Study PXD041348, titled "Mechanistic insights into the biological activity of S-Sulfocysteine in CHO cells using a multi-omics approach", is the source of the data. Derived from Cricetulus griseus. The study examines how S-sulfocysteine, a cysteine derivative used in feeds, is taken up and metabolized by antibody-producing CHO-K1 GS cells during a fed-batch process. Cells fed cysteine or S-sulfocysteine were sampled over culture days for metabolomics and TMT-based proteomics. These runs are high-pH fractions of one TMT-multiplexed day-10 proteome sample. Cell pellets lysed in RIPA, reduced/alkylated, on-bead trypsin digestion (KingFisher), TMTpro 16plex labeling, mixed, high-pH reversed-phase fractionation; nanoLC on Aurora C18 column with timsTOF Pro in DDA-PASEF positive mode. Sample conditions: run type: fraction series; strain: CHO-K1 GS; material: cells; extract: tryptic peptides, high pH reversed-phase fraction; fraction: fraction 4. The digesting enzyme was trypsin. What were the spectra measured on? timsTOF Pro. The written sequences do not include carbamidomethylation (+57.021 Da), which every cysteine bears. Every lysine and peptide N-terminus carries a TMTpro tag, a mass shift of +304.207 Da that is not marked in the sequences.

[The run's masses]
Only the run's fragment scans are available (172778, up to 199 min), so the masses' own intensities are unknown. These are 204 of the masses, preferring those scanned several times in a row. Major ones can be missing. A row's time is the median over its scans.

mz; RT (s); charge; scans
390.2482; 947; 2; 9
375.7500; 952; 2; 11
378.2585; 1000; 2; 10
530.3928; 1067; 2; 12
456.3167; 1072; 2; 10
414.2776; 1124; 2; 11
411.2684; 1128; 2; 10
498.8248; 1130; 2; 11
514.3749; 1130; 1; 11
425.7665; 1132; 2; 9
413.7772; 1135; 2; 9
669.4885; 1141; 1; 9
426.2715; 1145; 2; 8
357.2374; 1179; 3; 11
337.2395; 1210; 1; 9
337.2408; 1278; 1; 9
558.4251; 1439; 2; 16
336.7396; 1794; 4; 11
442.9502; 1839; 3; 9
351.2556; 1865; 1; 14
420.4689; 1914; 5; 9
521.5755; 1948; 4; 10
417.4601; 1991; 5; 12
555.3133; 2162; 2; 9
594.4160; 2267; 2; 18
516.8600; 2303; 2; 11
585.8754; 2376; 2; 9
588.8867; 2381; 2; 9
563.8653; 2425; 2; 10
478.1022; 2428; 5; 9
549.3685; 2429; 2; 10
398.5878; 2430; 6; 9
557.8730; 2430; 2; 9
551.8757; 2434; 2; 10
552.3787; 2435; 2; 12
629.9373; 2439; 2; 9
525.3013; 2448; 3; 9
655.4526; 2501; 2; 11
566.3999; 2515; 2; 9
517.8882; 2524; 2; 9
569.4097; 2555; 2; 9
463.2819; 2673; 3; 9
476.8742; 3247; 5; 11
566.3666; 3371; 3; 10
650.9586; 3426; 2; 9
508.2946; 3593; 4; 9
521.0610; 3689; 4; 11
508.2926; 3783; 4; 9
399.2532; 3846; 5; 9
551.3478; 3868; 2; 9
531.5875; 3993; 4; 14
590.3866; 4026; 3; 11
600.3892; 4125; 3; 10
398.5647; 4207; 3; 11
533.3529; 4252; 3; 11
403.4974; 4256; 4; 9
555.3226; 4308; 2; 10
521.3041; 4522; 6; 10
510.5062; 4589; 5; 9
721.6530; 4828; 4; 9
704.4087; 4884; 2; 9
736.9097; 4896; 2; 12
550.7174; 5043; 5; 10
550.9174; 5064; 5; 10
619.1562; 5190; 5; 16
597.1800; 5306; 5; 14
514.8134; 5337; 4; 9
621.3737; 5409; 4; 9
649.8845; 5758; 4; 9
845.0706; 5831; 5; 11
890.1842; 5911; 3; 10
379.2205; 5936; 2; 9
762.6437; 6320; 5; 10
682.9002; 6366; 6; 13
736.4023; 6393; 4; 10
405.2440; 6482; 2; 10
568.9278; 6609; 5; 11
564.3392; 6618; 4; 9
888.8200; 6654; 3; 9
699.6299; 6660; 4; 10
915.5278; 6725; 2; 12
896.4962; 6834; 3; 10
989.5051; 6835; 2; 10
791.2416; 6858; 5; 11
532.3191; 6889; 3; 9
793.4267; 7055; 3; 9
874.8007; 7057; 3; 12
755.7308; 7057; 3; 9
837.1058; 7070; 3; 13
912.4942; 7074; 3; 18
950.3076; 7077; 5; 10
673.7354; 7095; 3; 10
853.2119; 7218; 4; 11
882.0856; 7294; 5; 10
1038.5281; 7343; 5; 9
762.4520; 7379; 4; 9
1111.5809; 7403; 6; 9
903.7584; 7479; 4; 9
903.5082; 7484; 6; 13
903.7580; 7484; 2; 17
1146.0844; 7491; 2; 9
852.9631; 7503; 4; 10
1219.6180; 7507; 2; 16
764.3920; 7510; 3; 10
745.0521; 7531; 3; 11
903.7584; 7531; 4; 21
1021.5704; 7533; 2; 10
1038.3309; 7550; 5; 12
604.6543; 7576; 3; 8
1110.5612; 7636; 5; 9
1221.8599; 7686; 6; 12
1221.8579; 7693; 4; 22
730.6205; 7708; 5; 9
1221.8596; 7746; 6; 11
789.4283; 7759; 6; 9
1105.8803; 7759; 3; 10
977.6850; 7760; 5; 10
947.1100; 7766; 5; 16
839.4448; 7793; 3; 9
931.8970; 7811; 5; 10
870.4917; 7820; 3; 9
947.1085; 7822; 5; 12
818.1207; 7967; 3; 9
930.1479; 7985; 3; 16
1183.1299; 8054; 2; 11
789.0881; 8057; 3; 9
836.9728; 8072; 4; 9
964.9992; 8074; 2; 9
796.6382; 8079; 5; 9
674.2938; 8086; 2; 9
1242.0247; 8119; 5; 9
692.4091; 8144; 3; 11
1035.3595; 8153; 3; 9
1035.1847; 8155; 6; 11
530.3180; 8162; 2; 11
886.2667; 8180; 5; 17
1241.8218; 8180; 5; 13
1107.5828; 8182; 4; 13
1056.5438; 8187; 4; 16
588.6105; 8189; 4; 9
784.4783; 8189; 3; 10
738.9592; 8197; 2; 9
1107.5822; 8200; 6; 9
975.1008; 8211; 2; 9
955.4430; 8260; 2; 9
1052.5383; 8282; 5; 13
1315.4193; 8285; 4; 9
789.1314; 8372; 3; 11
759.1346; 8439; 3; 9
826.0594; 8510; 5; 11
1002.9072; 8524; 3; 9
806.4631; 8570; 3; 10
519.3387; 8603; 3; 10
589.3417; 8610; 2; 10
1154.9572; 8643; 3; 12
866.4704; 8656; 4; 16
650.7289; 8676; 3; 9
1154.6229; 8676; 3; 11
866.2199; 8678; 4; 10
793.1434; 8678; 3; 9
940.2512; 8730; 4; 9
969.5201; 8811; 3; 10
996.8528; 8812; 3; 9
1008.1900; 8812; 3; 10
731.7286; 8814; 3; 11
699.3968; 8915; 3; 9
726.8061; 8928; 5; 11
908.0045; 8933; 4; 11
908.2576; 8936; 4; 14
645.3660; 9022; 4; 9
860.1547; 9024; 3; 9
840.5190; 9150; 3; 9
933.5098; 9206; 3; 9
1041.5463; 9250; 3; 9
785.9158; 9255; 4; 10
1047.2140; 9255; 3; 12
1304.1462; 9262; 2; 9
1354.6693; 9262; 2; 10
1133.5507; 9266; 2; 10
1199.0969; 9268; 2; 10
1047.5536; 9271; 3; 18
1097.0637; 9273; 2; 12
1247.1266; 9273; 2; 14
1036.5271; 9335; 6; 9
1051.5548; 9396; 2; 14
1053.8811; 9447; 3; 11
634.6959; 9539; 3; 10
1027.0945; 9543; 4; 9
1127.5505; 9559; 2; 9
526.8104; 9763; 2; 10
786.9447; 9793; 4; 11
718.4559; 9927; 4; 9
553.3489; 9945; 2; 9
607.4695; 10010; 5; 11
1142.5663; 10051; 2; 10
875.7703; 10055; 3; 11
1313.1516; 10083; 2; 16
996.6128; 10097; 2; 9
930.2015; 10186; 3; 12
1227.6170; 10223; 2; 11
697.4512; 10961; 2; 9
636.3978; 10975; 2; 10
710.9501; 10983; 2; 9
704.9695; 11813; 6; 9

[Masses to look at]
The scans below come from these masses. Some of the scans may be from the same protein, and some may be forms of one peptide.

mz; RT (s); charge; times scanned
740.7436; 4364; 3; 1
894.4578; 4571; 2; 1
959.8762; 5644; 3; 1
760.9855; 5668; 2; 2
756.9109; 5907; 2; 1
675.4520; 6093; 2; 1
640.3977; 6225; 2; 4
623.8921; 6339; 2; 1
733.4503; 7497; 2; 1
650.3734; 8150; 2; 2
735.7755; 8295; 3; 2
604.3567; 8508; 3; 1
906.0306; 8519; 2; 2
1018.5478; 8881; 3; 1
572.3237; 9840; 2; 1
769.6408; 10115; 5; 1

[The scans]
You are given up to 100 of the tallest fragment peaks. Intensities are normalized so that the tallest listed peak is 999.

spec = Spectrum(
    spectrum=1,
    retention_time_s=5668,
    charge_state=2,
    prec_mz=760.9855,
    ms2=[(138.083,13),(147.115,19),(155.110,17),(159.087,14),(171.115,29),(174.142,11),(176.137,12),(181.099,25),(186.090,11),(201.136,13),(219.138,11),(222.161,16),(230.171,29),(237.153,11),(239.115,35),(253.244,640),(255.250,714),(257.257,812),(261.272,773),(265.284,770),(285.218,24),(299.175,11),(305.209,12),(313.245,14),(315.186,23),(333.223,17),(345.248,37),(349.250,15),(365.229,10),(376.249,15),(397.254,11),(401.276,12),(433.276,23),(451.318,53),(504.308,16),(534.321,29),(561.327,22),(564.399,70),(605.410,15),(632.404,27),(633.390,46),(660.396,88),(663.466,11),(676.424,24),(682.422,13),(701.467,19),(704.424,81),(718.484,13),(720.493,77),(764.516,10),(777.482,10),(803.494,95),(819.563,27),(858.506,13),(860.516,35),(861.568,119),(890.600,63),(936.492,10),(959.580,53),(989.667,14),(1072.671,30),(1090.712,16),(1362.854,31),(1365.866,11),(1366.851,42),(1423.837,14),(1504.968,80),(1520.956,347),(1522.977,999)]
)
Sequence: AQGVPTVLK [0.90]
What each peak is: y1+ at 451.318 | y2+ at 564.399 | y3+ at 663.466 | y4+ at 764.516 | y5+ at 861.568 | b1+ at 376.249 | b2+ at 504.308 | b3+ at 561.327 | b4+ at 660.396 | a4+ at 632.404 | prec+ at 1520.956

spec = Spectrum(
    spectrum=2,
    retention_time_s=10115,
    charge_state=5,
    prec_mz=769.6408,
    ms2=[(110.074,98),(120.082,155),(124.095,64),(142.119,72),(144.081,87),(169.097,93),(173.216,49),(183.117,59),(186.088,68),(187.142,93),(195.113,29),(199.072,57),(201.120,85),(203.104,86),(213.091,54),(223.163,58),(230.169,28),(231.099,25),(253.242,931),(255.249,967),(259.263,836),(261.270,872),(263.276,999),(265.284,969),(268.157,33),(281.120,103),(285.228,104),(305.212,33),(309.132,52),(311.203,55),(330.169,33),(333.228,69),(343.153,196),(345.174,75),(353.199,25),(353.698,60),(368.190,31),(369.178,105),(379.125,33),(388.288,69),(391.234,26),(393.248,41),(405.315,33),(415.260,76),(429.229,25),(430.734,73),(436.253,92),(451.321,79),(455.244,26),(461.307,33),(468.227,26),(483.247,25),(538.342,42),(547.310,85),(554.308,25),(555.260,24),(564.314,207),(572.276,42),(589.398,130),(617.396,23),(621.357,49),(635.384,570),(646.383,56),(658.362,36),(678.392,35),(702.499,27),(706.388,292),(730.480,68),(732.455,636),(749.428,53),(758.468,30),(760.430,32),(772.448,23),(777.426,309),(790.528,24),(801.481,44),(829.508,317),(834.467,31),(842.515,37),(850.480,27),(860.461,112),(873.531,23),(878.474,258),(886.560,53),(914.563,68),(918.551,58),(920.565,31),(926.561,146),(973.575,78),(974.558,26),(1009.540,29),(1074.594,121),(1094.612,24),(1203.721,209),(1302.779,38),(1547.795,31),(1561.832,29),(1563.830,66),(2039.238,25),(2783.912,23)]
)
Sequence: MQAAATLTEVANGIESLGVKPDLPPPPSK [0.90]
What each peak is: y1+ at 451.321 | y4+ at 732.455 | y5+ at 829.508 | y5++ at 415.260 | y6+ at 926.561 | y10++ at 842.515 | y12++ at 920.565 | b1+ at 436.253 | b2+ at 564.314 | b4+ at 706.388 | b5+ at 777.426 | b6+ at 878.474 | y3-H2O+ at 617.396 | b6-H2O+ at 860.461 | b8-H2O+ at 1074.594 | a4+ at 678.392 | a5+ at 749.428 | a6+ at 850.480 | TEV internal at 330.169 | GVK internal at 589.398 | KPDL internal at 758.468 | intact tag at 305.212

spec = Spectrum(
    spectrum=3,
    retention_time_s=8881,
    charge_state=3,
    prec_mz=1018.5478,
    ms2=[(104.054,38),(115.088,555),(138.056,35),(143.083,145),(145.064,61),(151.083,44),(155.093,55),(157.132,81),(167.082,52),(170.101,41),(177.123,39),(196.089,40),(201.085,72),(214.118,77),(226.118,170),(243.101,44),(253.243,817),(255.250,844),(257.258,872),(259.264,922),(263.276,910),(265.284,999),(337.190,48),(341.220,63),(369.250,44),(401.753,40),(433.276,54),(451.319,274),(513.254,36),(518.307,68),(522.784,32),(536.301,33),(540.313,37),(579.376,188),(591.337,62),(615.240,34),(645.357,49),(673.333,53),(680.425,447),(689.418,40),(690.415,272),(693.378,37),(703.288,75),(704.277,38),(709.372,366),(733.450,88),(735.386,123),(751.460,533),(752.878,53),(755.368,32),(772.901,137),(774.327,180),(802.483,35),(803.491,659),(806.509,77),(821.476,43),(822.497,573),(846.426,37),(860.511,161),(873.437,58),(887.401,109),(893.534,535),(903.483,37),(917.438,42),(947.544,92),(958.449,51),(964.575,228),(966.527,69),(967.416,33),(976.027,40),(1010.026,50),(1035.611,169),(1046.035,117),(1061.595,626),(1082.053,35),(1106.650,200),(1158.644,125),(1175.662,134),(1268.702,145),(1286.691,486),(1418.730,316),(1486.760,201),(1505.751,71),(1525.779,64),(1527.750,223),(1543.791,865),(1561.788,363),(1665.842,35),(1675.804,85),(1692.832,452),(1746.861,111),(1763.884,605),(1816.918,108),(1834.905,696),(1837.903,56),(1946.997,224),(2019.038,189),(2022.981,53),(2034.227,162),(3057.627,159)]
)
Sequence: QGTVIGSNPQMSGMAALAAAAAATQK [0.99]
What each peak is: y1+ at 451.319 | y2+ at 579.376 | y3+ at 680.425 | y4+ at 751.460 | y5+ at 822.497 | y6+ at 893.534 | y7+ at 964.575 | y8+ at 1035.611 | y8++ at 518.307 | y9+ at 1106.650 | b1+ at 433.276 | b3+ at 591.337 | b4+ at 690.415 | b5+ at 803.491 | b6+ at 860.511 | b7+ at 947.544 | b8+ at 1061.595 | b9+ at 1158.644 | b10+ at 1286.691 | b13+ at 1561.788 | b14+ at 1692.832 | b15+ at 1763.884 | b16+ at 1834.905 | b18+ at 2019.038 | y4-H2O+ at 733.450 | b10-H2O+ at 1268.702 | b12-H2O+ at 1486.760 | b13-H2O+ at 1543.791 | b14-NH3+ at 1675.804 | b15-NH3+ at 1746.861 | b16-H2O+ at 1816.918 | AAA internal at 214.118 | PQ internal at 226.118 | Imm-M at 104.054

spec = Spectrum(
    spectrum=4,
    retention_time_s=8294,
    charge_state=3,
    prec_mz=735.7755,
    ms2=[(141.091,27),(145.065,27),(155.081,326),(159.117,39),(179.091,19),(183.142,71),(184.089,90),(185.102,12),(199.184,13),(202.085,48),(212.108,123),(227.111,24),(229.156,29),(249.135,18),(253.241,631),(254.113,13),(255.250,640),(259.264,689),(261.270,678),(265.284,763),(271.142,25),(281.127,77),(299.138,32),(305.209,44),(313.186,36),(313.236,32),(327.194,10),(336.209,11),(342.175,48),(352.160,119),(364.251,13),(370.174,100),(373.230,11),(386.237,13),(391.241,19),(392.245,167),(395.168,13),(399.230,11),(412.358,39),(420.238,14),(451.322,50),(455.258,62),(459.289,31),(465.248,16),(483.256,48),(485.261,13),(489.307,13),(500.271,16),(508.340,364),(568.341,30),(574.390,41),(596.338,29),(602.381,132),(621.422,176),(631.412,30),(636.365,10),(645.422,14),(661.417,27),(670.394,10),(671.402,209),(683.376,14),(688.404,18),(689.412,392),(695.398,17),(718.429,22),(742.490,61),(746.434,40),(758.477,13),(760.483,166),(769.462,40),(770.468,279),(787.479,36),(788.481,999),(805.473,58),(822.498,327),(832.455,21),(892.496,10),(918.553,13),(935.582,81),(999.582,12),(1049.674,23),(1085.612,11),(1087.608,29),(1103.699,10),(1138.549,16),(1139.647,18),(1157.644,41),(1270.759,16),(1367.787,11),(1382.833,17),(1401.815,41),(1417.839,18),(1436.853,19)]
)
Sequence: SPISVPGGSALISNLGK [0.99]
What each peak is: y1+ at 451.322 | y2+ at 508.340 | y3+ at 621.422 | y5+ at 822.498 | y6+ at 935.582 | y12+ at 1417.839 | b1+ at 392.245 | b3+ at 602.381 | b4+ at 689.412 | b5+ at 788.481 | b8+ at 999.582 | b10+ at 1157.644 | y5-NH3+ at 805.473 | y6-NH3+ at 918.553 | y6-H2O++ at 459.289 | b4-H2O+ at 671.402 | b5-H2O+ at 770.468 | a1+ at 364.251 | a3+ at 574.390 | a4+ at 661.417 | a5+ at 760.483 | PGGSA internal at 370.174 | PGGSAL internal at 483.256

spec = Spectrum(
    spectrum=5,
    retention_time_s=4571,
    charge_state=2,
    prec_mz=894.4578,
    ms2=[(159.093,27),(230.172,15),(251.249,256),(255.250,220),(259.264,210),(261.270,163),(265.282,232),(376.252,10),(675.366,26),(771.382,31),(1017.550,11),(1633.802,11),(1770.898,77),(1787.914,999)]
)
Sequence: AWNNQVCCK [0.90]
What each peak is: y3+ at 771.382 | b1+ at 376.252 | b6+ at 1017.550 | prec+ at 1787.914 | Imm-W at 159.093

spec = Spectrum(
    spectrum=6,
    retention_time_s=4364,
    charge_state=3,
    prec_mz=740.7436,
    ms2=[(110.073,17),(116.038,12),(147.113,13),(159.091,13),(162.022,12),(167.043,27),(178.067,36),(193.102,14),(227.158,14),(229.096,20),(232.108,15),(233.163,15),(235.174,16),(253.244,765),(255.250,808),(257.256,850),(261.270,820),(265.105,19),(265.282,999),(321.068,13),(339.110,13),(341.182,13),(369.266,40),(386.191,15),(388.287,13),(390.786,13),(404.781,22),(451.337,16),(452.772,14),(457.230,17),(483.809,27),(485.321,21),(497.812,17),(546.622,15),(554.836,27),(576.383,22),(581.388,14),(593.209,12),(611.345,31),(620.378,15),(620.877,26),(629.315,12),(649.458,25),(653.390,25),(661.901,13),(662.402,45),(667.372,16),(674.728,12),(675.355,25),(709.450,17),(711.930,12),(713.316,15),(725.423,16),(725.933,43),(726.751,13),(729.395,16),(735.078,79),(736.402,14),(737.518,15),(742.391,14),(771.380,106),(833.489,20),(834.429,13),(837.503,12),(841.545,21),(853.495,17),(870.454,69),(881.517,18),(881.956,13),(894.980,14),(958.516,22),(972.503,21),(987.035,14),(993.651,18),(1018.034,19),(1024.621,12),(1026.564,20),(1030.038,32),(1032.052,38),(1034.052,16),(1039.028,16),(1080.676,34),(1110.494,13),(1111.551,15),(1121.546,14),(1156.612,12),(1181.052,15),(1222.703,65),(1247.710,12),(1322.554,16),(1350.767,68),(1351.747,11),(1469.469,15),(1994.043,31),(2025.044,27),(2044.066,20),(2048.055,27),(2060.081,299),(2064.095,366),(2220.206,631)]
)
Sequence: KAWNNQVCCK [0.90]
What each peak is: y2+ at 611.345 | y3+ at 771.380 | y3++ at 386.191 | y4+ at 870.454 | b1+ at 737.518 | b1++ at 369.266 | b2++ at 404.781 | b3++ at 497.812 | b4++ at 554.836 | b5+ at 1222.703 | b6+ at 1350.767 | b7++ at 725.423 | b6-NH3++ at 667.372 | prec-NH3+++ at 735.078 | prec+ at 2220.206 | Imm-W at 159.091

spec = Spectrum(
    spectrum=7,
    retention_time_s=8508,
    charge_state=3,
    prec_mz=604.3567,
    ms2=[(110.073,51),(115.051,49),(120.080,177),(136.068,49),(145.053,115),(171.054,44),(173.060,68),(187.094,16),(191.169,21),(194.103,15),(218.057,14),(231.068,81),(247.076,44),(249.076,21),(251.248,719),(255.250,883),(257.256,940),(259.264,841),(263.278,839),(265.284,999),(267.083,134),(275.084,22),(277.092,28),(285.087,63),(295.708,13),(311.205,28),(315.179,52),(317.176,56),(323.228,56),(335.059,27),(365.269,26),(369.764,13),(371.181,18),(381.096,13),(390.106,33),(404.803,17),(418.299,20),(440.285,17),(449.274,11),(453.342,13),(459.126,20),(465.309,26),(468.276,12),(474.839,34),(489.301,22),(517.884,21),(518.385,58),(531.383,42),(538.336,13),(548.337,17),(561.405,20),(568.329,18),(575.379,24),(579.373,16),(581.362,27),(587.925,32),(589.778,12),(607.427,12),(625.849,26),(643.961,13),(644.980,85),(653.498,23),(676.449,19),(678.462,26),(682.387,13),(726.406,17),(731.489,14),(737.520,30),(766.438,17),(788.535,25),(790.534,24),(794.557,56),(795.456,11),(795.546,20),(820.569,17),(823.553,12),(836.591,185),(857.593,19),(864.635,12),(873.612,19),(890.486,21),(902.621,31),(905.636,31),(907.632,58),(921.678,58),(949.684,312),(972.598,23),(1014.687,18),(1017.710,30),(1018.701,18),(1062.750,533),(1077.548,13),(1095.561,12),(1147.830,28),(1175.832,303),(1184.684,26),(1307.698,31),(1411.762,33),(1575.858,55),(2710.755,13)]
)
Sequence: KVLLILCGGDD [0.95]
What each peak is: y2+ at 249.076 | b1+ at 737.520 | b2+ at 836.591 | b3+ at 949.684 | b4+ at 1062.750 | b5+ at 1175.832 | b6++ at 644.980 | a3+ at 921.678

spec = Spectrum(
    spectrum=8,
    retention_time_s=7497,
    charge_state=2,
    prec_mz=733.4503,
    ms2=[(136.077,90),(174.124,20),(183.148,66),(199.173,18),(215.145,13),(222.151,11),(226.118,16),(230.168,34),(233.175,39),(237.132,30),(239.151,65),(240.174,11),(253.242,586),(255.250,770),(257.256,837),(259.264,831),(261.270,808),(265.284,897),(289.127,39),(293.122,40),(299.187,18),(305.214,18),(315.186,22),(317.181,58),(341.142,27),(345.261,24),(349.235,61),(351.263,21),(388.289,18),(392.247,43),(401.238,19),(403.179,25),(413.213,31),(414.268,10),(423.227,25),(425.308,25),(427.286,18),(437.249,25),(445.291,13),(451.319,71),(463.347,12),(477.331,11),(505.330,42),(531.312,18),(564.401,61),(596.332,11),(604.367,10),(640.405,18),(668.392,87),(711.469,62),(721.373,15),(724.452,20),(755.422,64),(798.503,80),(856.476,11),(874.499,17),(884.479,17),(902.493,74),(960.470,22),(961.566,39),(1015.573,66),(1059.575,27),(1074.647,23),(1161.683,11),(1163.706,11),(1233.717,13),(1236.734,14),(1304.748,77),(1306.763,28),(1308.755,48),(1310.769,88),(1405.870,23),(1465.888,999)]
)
Sequence: SLYSFIK [0.90]
What each peak is: y1+ at 451.319 | y2+ at 564.401 | y3+ at 711.469 | y4+ at 798.503 | y5+ at 961.566 | y6+ at 1074.647 | b1+ at 392.247 | b2+ at 505.330 | b3+ at 668.392 | b4+ at 755.422 | b5+ at 902.493 | b6+ at 1015.573 | b5-H2O+ at 884.479 | a2+ at 477.331 | a3+ at 640.405 | a5+ at 874.499 | prec+ at 1465.888 | Imm-Y at 136.077 | intact tag at 305.214

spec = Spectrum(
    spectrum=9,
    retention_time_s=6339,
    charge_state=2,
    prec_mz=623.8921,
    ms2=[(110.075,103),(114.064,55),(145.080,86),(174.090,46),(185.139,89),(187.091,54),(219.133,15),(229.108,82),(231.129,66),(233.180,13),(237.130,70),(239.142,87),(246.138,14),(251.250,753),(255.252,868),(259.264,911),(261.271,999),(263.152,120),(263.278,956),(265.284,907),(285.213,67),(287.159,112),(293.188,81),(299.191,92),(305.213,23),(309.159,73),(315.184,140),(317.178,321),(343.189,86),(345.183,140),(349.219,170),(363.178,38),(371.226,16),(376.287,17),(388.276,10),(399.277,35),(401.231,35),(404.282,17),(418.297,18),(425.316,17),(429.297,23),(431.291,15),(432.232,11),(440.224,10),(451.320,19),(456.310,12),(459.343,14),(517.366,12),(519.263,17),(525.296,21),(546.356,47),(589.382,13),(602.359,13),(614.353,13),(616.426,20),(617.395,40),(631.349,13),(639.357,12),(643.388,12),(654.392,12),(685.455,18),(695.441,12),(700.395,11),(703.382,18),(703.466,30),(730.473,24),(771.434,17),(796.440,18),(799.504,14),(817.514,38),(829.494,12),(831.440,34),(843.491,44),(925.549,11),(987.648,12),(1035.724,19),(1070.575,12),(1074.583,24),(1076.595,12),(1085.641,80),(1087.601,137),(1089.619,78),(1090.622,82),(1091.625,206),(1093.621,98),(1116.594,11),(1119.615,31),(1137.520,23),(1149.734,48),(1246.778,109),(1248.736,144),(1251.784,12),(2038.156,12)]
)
Sequence: VLVSLAAGGR [0.90]
What each peak is: y7+ at 631.349 | b1+ at 404.282 | b2+ at 517.366 | b3+ at 616.426 | b4+ at 703.466 | b4-H2O+ at 685.455 | a1+ at 376.287 | prec+ at 1246.778 | intact tag at 305.213

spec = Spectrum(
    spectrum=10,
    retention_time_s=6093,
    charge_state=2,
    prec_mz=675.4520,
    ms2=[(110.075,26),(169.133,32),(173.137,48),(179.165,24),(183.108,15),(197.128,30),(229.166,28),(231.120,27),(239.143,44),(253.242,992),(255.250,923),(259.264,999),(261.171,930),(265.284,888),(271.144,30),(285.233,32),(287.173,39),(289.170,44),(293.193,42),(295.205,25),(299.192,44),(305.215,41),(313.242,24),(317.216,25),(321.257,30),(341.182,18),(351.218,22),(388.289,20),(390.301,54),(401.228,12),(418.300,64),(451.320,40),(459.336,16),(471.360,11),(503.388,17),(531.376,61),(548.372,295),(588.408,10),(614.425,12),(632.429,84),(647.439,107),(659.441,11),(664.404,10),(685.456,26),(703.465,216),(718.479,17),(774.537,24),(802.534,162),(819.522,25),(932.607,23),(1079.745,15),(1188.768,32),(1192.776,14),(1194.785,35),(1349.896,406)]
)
Sequence: IITAVPK [0.99]
What each peak is: y1+ at 451.320 | y2+ at 548.372 | y3+ at 647.439 | y4+ at 718.479 | y5+ at 819.522 | y6+ at 932.607 | b1+ at 418.300 | b2+ at 531.376 | b3+ at 632.429 | b4+ at 703.465 | b5+ at 802.534 | b4-H2O+ at 685.456 | a1+ at 390.301 | a2+ at 503.388 | a5+ at 774.537 | prec+ at 1349.896 | intact tag at 305.215

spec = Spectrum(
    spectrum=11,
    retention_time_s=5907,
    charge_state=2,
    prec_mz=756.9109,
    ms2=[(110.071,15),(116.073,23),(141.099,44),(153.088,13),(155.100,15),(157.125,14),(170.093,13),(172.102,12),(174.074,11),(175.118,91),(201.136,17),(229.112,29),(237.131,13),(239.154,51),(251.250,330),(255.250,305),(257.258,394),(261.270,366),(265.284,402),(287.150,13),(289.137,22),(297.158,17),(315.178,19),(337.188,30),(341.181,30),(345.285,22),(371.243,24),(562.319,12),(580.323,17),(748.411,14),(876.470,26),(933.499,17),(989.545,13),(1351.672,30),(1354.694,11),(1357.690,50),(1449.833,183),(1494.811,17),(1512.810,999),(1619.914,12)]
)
Sequence: SSTPAQLAFMR [0.90]
What each peak is: y1+ at 175.118 | y8+ at 933.499 | b3+ at 580.323 | b5+ at 748.411 | b6+ at 876.470 | b7+ at 989.545 | prec+ at 1512.810

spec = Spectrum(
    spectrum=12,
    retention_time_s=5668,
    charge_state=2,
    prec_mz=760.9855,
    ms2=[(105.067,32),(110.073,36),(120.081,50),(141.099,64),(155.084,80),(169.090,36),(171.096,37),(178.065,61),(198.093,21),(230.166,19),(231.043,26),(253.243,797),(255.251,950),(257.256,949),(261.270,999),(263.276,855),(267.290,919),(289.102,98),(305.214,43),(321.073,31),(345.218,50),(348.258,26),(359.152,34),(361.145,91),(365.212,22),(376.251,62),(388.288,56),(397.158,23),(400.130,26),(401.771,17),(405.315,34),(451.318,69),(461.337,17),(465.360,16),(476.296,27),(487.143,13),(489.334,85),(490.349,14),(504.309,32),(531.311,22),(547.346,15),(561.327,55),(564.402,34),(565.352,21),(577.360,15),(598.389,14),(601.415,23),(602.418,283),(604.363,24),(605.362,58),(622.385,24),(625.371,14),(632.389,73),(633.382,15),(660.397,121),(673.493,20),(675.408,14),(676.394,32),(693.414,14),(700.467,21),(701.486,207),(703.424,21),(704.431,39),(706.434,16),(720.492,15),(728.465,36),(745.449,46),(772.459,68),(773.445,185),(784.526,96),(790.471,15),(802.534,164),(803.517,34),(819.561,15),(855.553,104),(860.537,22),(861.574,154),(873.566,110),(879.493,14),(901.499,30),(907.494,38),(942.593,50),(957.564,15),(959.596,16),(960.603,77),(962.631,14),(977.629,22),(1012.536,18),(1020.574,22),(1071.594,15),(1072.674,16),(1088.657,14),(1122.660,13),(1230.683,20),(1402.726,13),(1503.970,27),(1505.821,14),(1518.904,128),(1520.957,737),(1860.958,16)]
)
The same precursor as scan 1 and at about the same time. Recurring here: that scan's b1+, b2+, b3+, b4+, y1+, y2+ and y5+.
Sequence: AQGVPTVLK [0.90]
What each peak is: y1+ at 451.318 | y2+ at 564.402 | y5+ at 861.574 | b1+ at 376.251 | b2+ at 504.309 | b3+ at 561.327 | b4+ at 660.397 | b7+ at 957.564 | a1+ at 348.258 | prec+ at 1520.957 | intact tag at 305.214

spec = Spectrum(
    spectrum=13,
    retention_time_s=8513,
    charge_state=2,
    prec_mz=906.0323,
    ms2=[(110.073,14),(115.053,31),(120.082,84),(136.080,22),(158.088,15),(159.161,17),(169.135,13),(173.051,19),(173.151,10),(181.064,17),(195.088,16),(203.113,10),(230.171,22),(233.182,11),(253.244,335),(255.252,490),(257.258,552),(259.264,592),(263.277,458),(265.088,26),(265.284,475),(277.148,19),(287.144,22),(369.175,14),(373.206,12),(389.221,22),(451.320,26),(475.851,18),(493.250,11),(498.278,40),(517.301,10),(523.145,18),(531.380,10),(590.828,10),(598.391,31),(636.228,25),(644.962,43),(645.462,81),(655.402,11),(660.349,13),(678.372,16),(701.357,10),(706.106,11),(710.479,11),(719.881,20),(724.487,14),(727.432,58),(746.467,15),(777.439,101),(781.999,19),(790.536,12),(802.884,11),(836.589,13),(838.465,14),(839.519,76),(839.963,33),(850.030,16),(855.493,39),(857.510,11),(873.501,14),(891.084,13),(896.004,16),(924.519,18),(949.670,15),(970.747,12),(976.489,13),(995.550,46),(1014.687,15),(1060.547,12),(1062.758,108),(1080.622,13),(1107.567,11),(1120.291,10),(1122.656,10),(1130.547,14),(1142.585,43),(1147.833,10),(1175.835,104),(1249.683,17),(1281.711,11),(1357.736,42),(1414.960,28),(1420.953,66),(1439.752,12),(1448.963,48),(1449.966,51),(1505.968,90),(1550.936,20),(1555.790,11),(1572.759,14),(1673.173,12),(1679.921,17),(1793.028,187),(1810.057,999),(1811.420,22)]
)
The same neutral mass as scan 7, at another charge and at about the same time. The peaks in common include scan 7's b2+, b3+, b4+ and b5+.
Sequence: KVLLILCGGDD [0.90]
What each peak is: y5+ at 523.145 | y6+ at 636.228 | b2+ at 836.589 | b3+ at 949.670 | b4+ at 1062.758 | b5+ at 1175.835 | b6++ at 644.962 | b7+ at 1448.963 | b8+ at 1505.968 | b9++ at 781.999 | b10++ at 839.519 | a7+ at 1420.953 | b7+ isotope at 1449.966
Further peaks fit a co-eluting peptide: ATSNVFAM(+15.99)FDQSQIQEFK [z=3] - y1+ at 451.320 | y2+ at 598.391 | b4+ at 678.372 | y3+ at 727.432 | b5+ at 777.439 | y4+ at 855.493 | b7+ at 995.550 | b8+ at 1142.585

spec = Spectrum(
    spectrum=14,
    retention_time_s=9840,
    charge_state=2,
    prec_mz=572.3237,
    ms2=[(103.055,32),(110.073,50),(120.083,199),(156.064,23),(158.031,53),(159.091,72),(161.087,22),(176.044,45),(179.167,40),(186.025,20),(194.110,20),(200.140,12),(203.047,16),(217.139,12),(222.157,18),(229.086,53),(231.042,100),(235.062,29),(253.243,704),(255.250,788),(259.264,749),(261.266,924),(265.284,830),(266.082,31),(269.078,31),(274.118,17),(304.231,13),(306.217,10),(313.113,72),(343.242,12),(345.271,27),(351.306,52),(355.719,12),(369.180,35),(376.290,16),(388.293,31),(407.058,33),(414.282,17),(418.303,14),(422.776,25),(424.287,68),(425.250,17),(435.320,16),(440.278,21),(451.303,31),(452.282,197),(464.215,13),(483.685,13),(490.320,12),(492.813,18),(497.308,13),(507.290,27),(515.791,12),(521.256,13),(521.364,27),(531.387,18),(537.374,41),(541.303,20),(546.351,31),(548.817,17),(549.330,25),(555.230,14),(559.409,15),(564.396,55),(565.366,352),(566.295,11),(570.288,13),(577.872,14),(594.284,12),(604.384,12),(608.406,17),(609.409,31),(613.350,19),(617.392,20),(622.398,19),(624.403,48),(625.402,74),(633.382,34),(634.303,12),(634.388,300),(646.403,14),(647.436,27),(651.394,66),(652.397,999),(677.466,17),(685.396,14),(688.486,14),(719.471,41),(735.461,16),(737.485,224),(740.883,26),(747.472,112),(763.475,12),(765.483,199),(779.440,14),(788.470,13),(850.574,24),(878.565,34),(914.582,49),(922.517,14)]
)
Sequence: FISLICS [0.75]; else FLSILCS [0.05]
What each peak is (best match): y2+ at 266.082 | b1+ at 452.282 | b2+ at 565.366 | b3+ at 652.397 | b4+ at 765.483 | b5+ at 878.565 | b3-H2O+ at 634.388 | b4-H2O+ at 747.472 | a1+ at 424.287 | a2+ at 537.374 | a3+ at 624.403 | a4+ at 737.485 | a5+ at 850.574 | Imm-F at 120.083

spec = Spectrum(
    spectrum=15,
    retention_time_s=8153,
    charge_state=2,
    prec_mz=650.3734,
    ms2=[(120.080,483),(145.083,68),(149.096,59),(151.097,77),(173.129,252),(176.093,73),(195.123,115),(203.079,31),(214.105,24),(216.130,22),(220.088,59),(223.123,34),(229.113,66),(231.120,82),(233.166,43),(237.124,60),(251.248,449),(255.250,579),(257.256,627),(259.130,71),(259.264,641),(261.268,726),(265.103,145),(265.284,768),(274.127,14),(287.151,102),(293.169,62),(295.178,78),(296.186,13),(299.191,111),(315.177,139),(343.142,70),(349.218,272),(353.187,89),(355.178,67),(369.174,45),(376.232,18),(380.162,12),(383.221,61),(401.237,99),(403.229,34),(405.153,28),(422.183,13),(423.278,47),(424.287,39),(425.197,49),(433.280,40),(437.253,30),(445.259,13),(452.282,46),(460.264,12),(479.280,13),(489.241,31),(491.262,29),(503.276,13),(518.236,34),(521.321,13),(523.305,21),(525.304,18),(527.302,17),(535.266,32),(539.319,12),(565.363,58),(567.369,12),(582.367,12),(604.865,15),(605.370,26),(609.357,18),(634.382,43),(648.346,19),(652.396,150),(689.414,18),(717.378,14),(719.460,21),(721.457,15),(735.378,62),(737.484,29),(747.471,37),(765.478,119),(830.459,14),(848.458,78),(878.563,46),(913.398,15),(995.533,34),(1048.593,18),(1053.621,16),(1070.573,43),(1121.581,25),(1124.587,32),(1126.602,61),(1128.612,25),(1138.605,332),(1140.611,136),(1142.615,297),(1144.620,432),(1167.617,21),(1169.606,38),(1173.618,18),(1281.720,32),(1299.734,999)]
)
Sequence: FLSILCSR [0.90]
What each peak is: y3+ at 422.183 | y4+ at 535.266 | y5+ at 648.346 | y6+ at 735.378 | y7+ at 848.458 | b1+ at 452.282 | b2+ at 565.363 | b3+ at 652.396 | b4+ at 765.478 | b5+ at 878.563 | y3-NH3+ at 405.153 | y4-NH3+ at 518.236 | y4-H2O++ at 259.130 | y7-H2O+ at 830.459 | b3-H2O+ at 634.382 | b4-H2O+ at 747.471 | a1+ at 424.287 | a4+ at 737.484 | prec+ at 1299.734 | Imm-F at 120.080

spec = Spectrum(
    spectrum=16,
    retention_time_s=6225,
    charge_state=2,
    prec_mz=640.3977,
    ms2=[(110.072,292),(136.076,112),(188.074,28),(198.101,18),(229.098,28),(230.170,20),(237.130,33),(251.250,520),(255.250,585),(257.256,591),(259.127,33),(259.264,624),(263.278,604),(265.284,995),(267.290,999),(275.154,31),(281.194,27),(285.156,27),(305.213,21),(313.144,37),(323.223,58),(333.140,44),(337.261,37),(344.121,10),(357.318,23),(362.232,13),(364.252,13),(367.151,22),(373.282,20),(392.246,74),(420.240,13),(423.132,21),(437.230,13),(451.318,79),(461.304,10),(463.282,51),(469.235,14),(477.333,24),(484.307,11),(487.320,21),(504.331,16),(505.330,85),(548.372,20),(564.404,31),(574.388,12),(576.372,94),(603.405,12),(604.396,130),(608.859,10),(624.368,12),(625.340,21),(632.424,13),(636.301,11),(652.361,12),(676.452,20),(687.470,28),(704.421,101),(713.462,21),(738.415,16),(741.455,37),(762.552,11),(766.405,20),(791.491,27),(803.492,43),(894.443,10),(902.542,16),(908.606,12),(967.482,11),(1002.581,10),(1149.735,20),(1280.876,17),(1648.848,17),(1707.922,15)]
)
Sequence: unassigned

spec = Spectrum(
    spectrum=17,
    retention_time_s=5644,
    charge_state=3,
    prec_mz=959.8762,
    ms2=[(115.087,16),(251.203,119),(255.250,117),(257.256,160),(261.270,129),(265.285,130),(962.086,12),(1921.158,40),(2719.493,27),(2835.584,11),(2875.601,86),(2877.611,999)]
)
Sequence: VTGPQATTGTPLVTMRPASQAGK [0.60]
What each peak is: prec+ at 2877.611

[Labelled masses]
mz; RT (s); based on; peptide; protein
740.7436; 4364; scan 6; KAWNNQVCCK; Host cell factor 1 (A0A061HY31)
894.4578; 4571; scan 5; AWNNQVCCK; Host cell factor 1 (A0A061HY31)
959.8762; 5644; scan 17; VTGPQATTGTPLVTMRPASQAGK (uncertain); Host cell factor 1 (A0A061HY31), if the peptide is right
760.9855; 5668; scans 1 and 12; AQGVPTVLK; Host cell factor 1 (A0A061HY31)
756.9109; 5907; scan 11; SSTPAQLAFMR; Host cell factor 1 (A0A061HY31)
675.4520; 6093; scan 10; IITAVPK; Host cell factor 1 (A0A061HY31)
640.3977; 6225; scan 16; unlabelled; -
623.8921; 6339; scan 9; VLVSLAAGGR; Anxa4
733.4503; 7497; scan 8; SLYSFIK; Anxa4
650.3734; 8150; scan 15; FLSILCSR; Anxa4
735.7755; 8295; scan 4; SPISVPGGSALISNLGK; Host cell factor 1 (A0A061HY31)
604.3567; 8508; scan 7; KVLLILCGGDD; Anxa4
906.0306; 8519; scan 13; KVLLILCGGDD; Anxa4
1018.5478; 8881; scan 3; QGTVIGSNPQMSGMAALAAAAAATQK; Host cell factor 1 (A0A061HY31)
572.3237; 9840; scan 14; FISLICS (I or L uncertain); Anxa4
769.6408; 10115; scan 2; MQAAATLTEVANGIESLGVKPDLPPPPSK; Host cell factor 1 (A0A061HY31)

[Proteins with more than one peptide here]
- Scans 1, 2, 3, 4, 5, 6, 10, 11 and 12: 8 peptides of Host cell factor 1 (H671_xg20129, A0A061HY31). These scans cover residues 345-354, 480-488, 533-558, 666-682, 814-820, 1829-1857 and 1994-2004 of its 2315 residues. Scan 17 may belong here too.
- Scans 7, 8, 9, 13, 14 and 15: 5 peptides of Annexin (Anxa4, A0A8C2LTE8). These scans cover residues 151-160, 193-200, 294-300 and 309-319 of its 319 residues.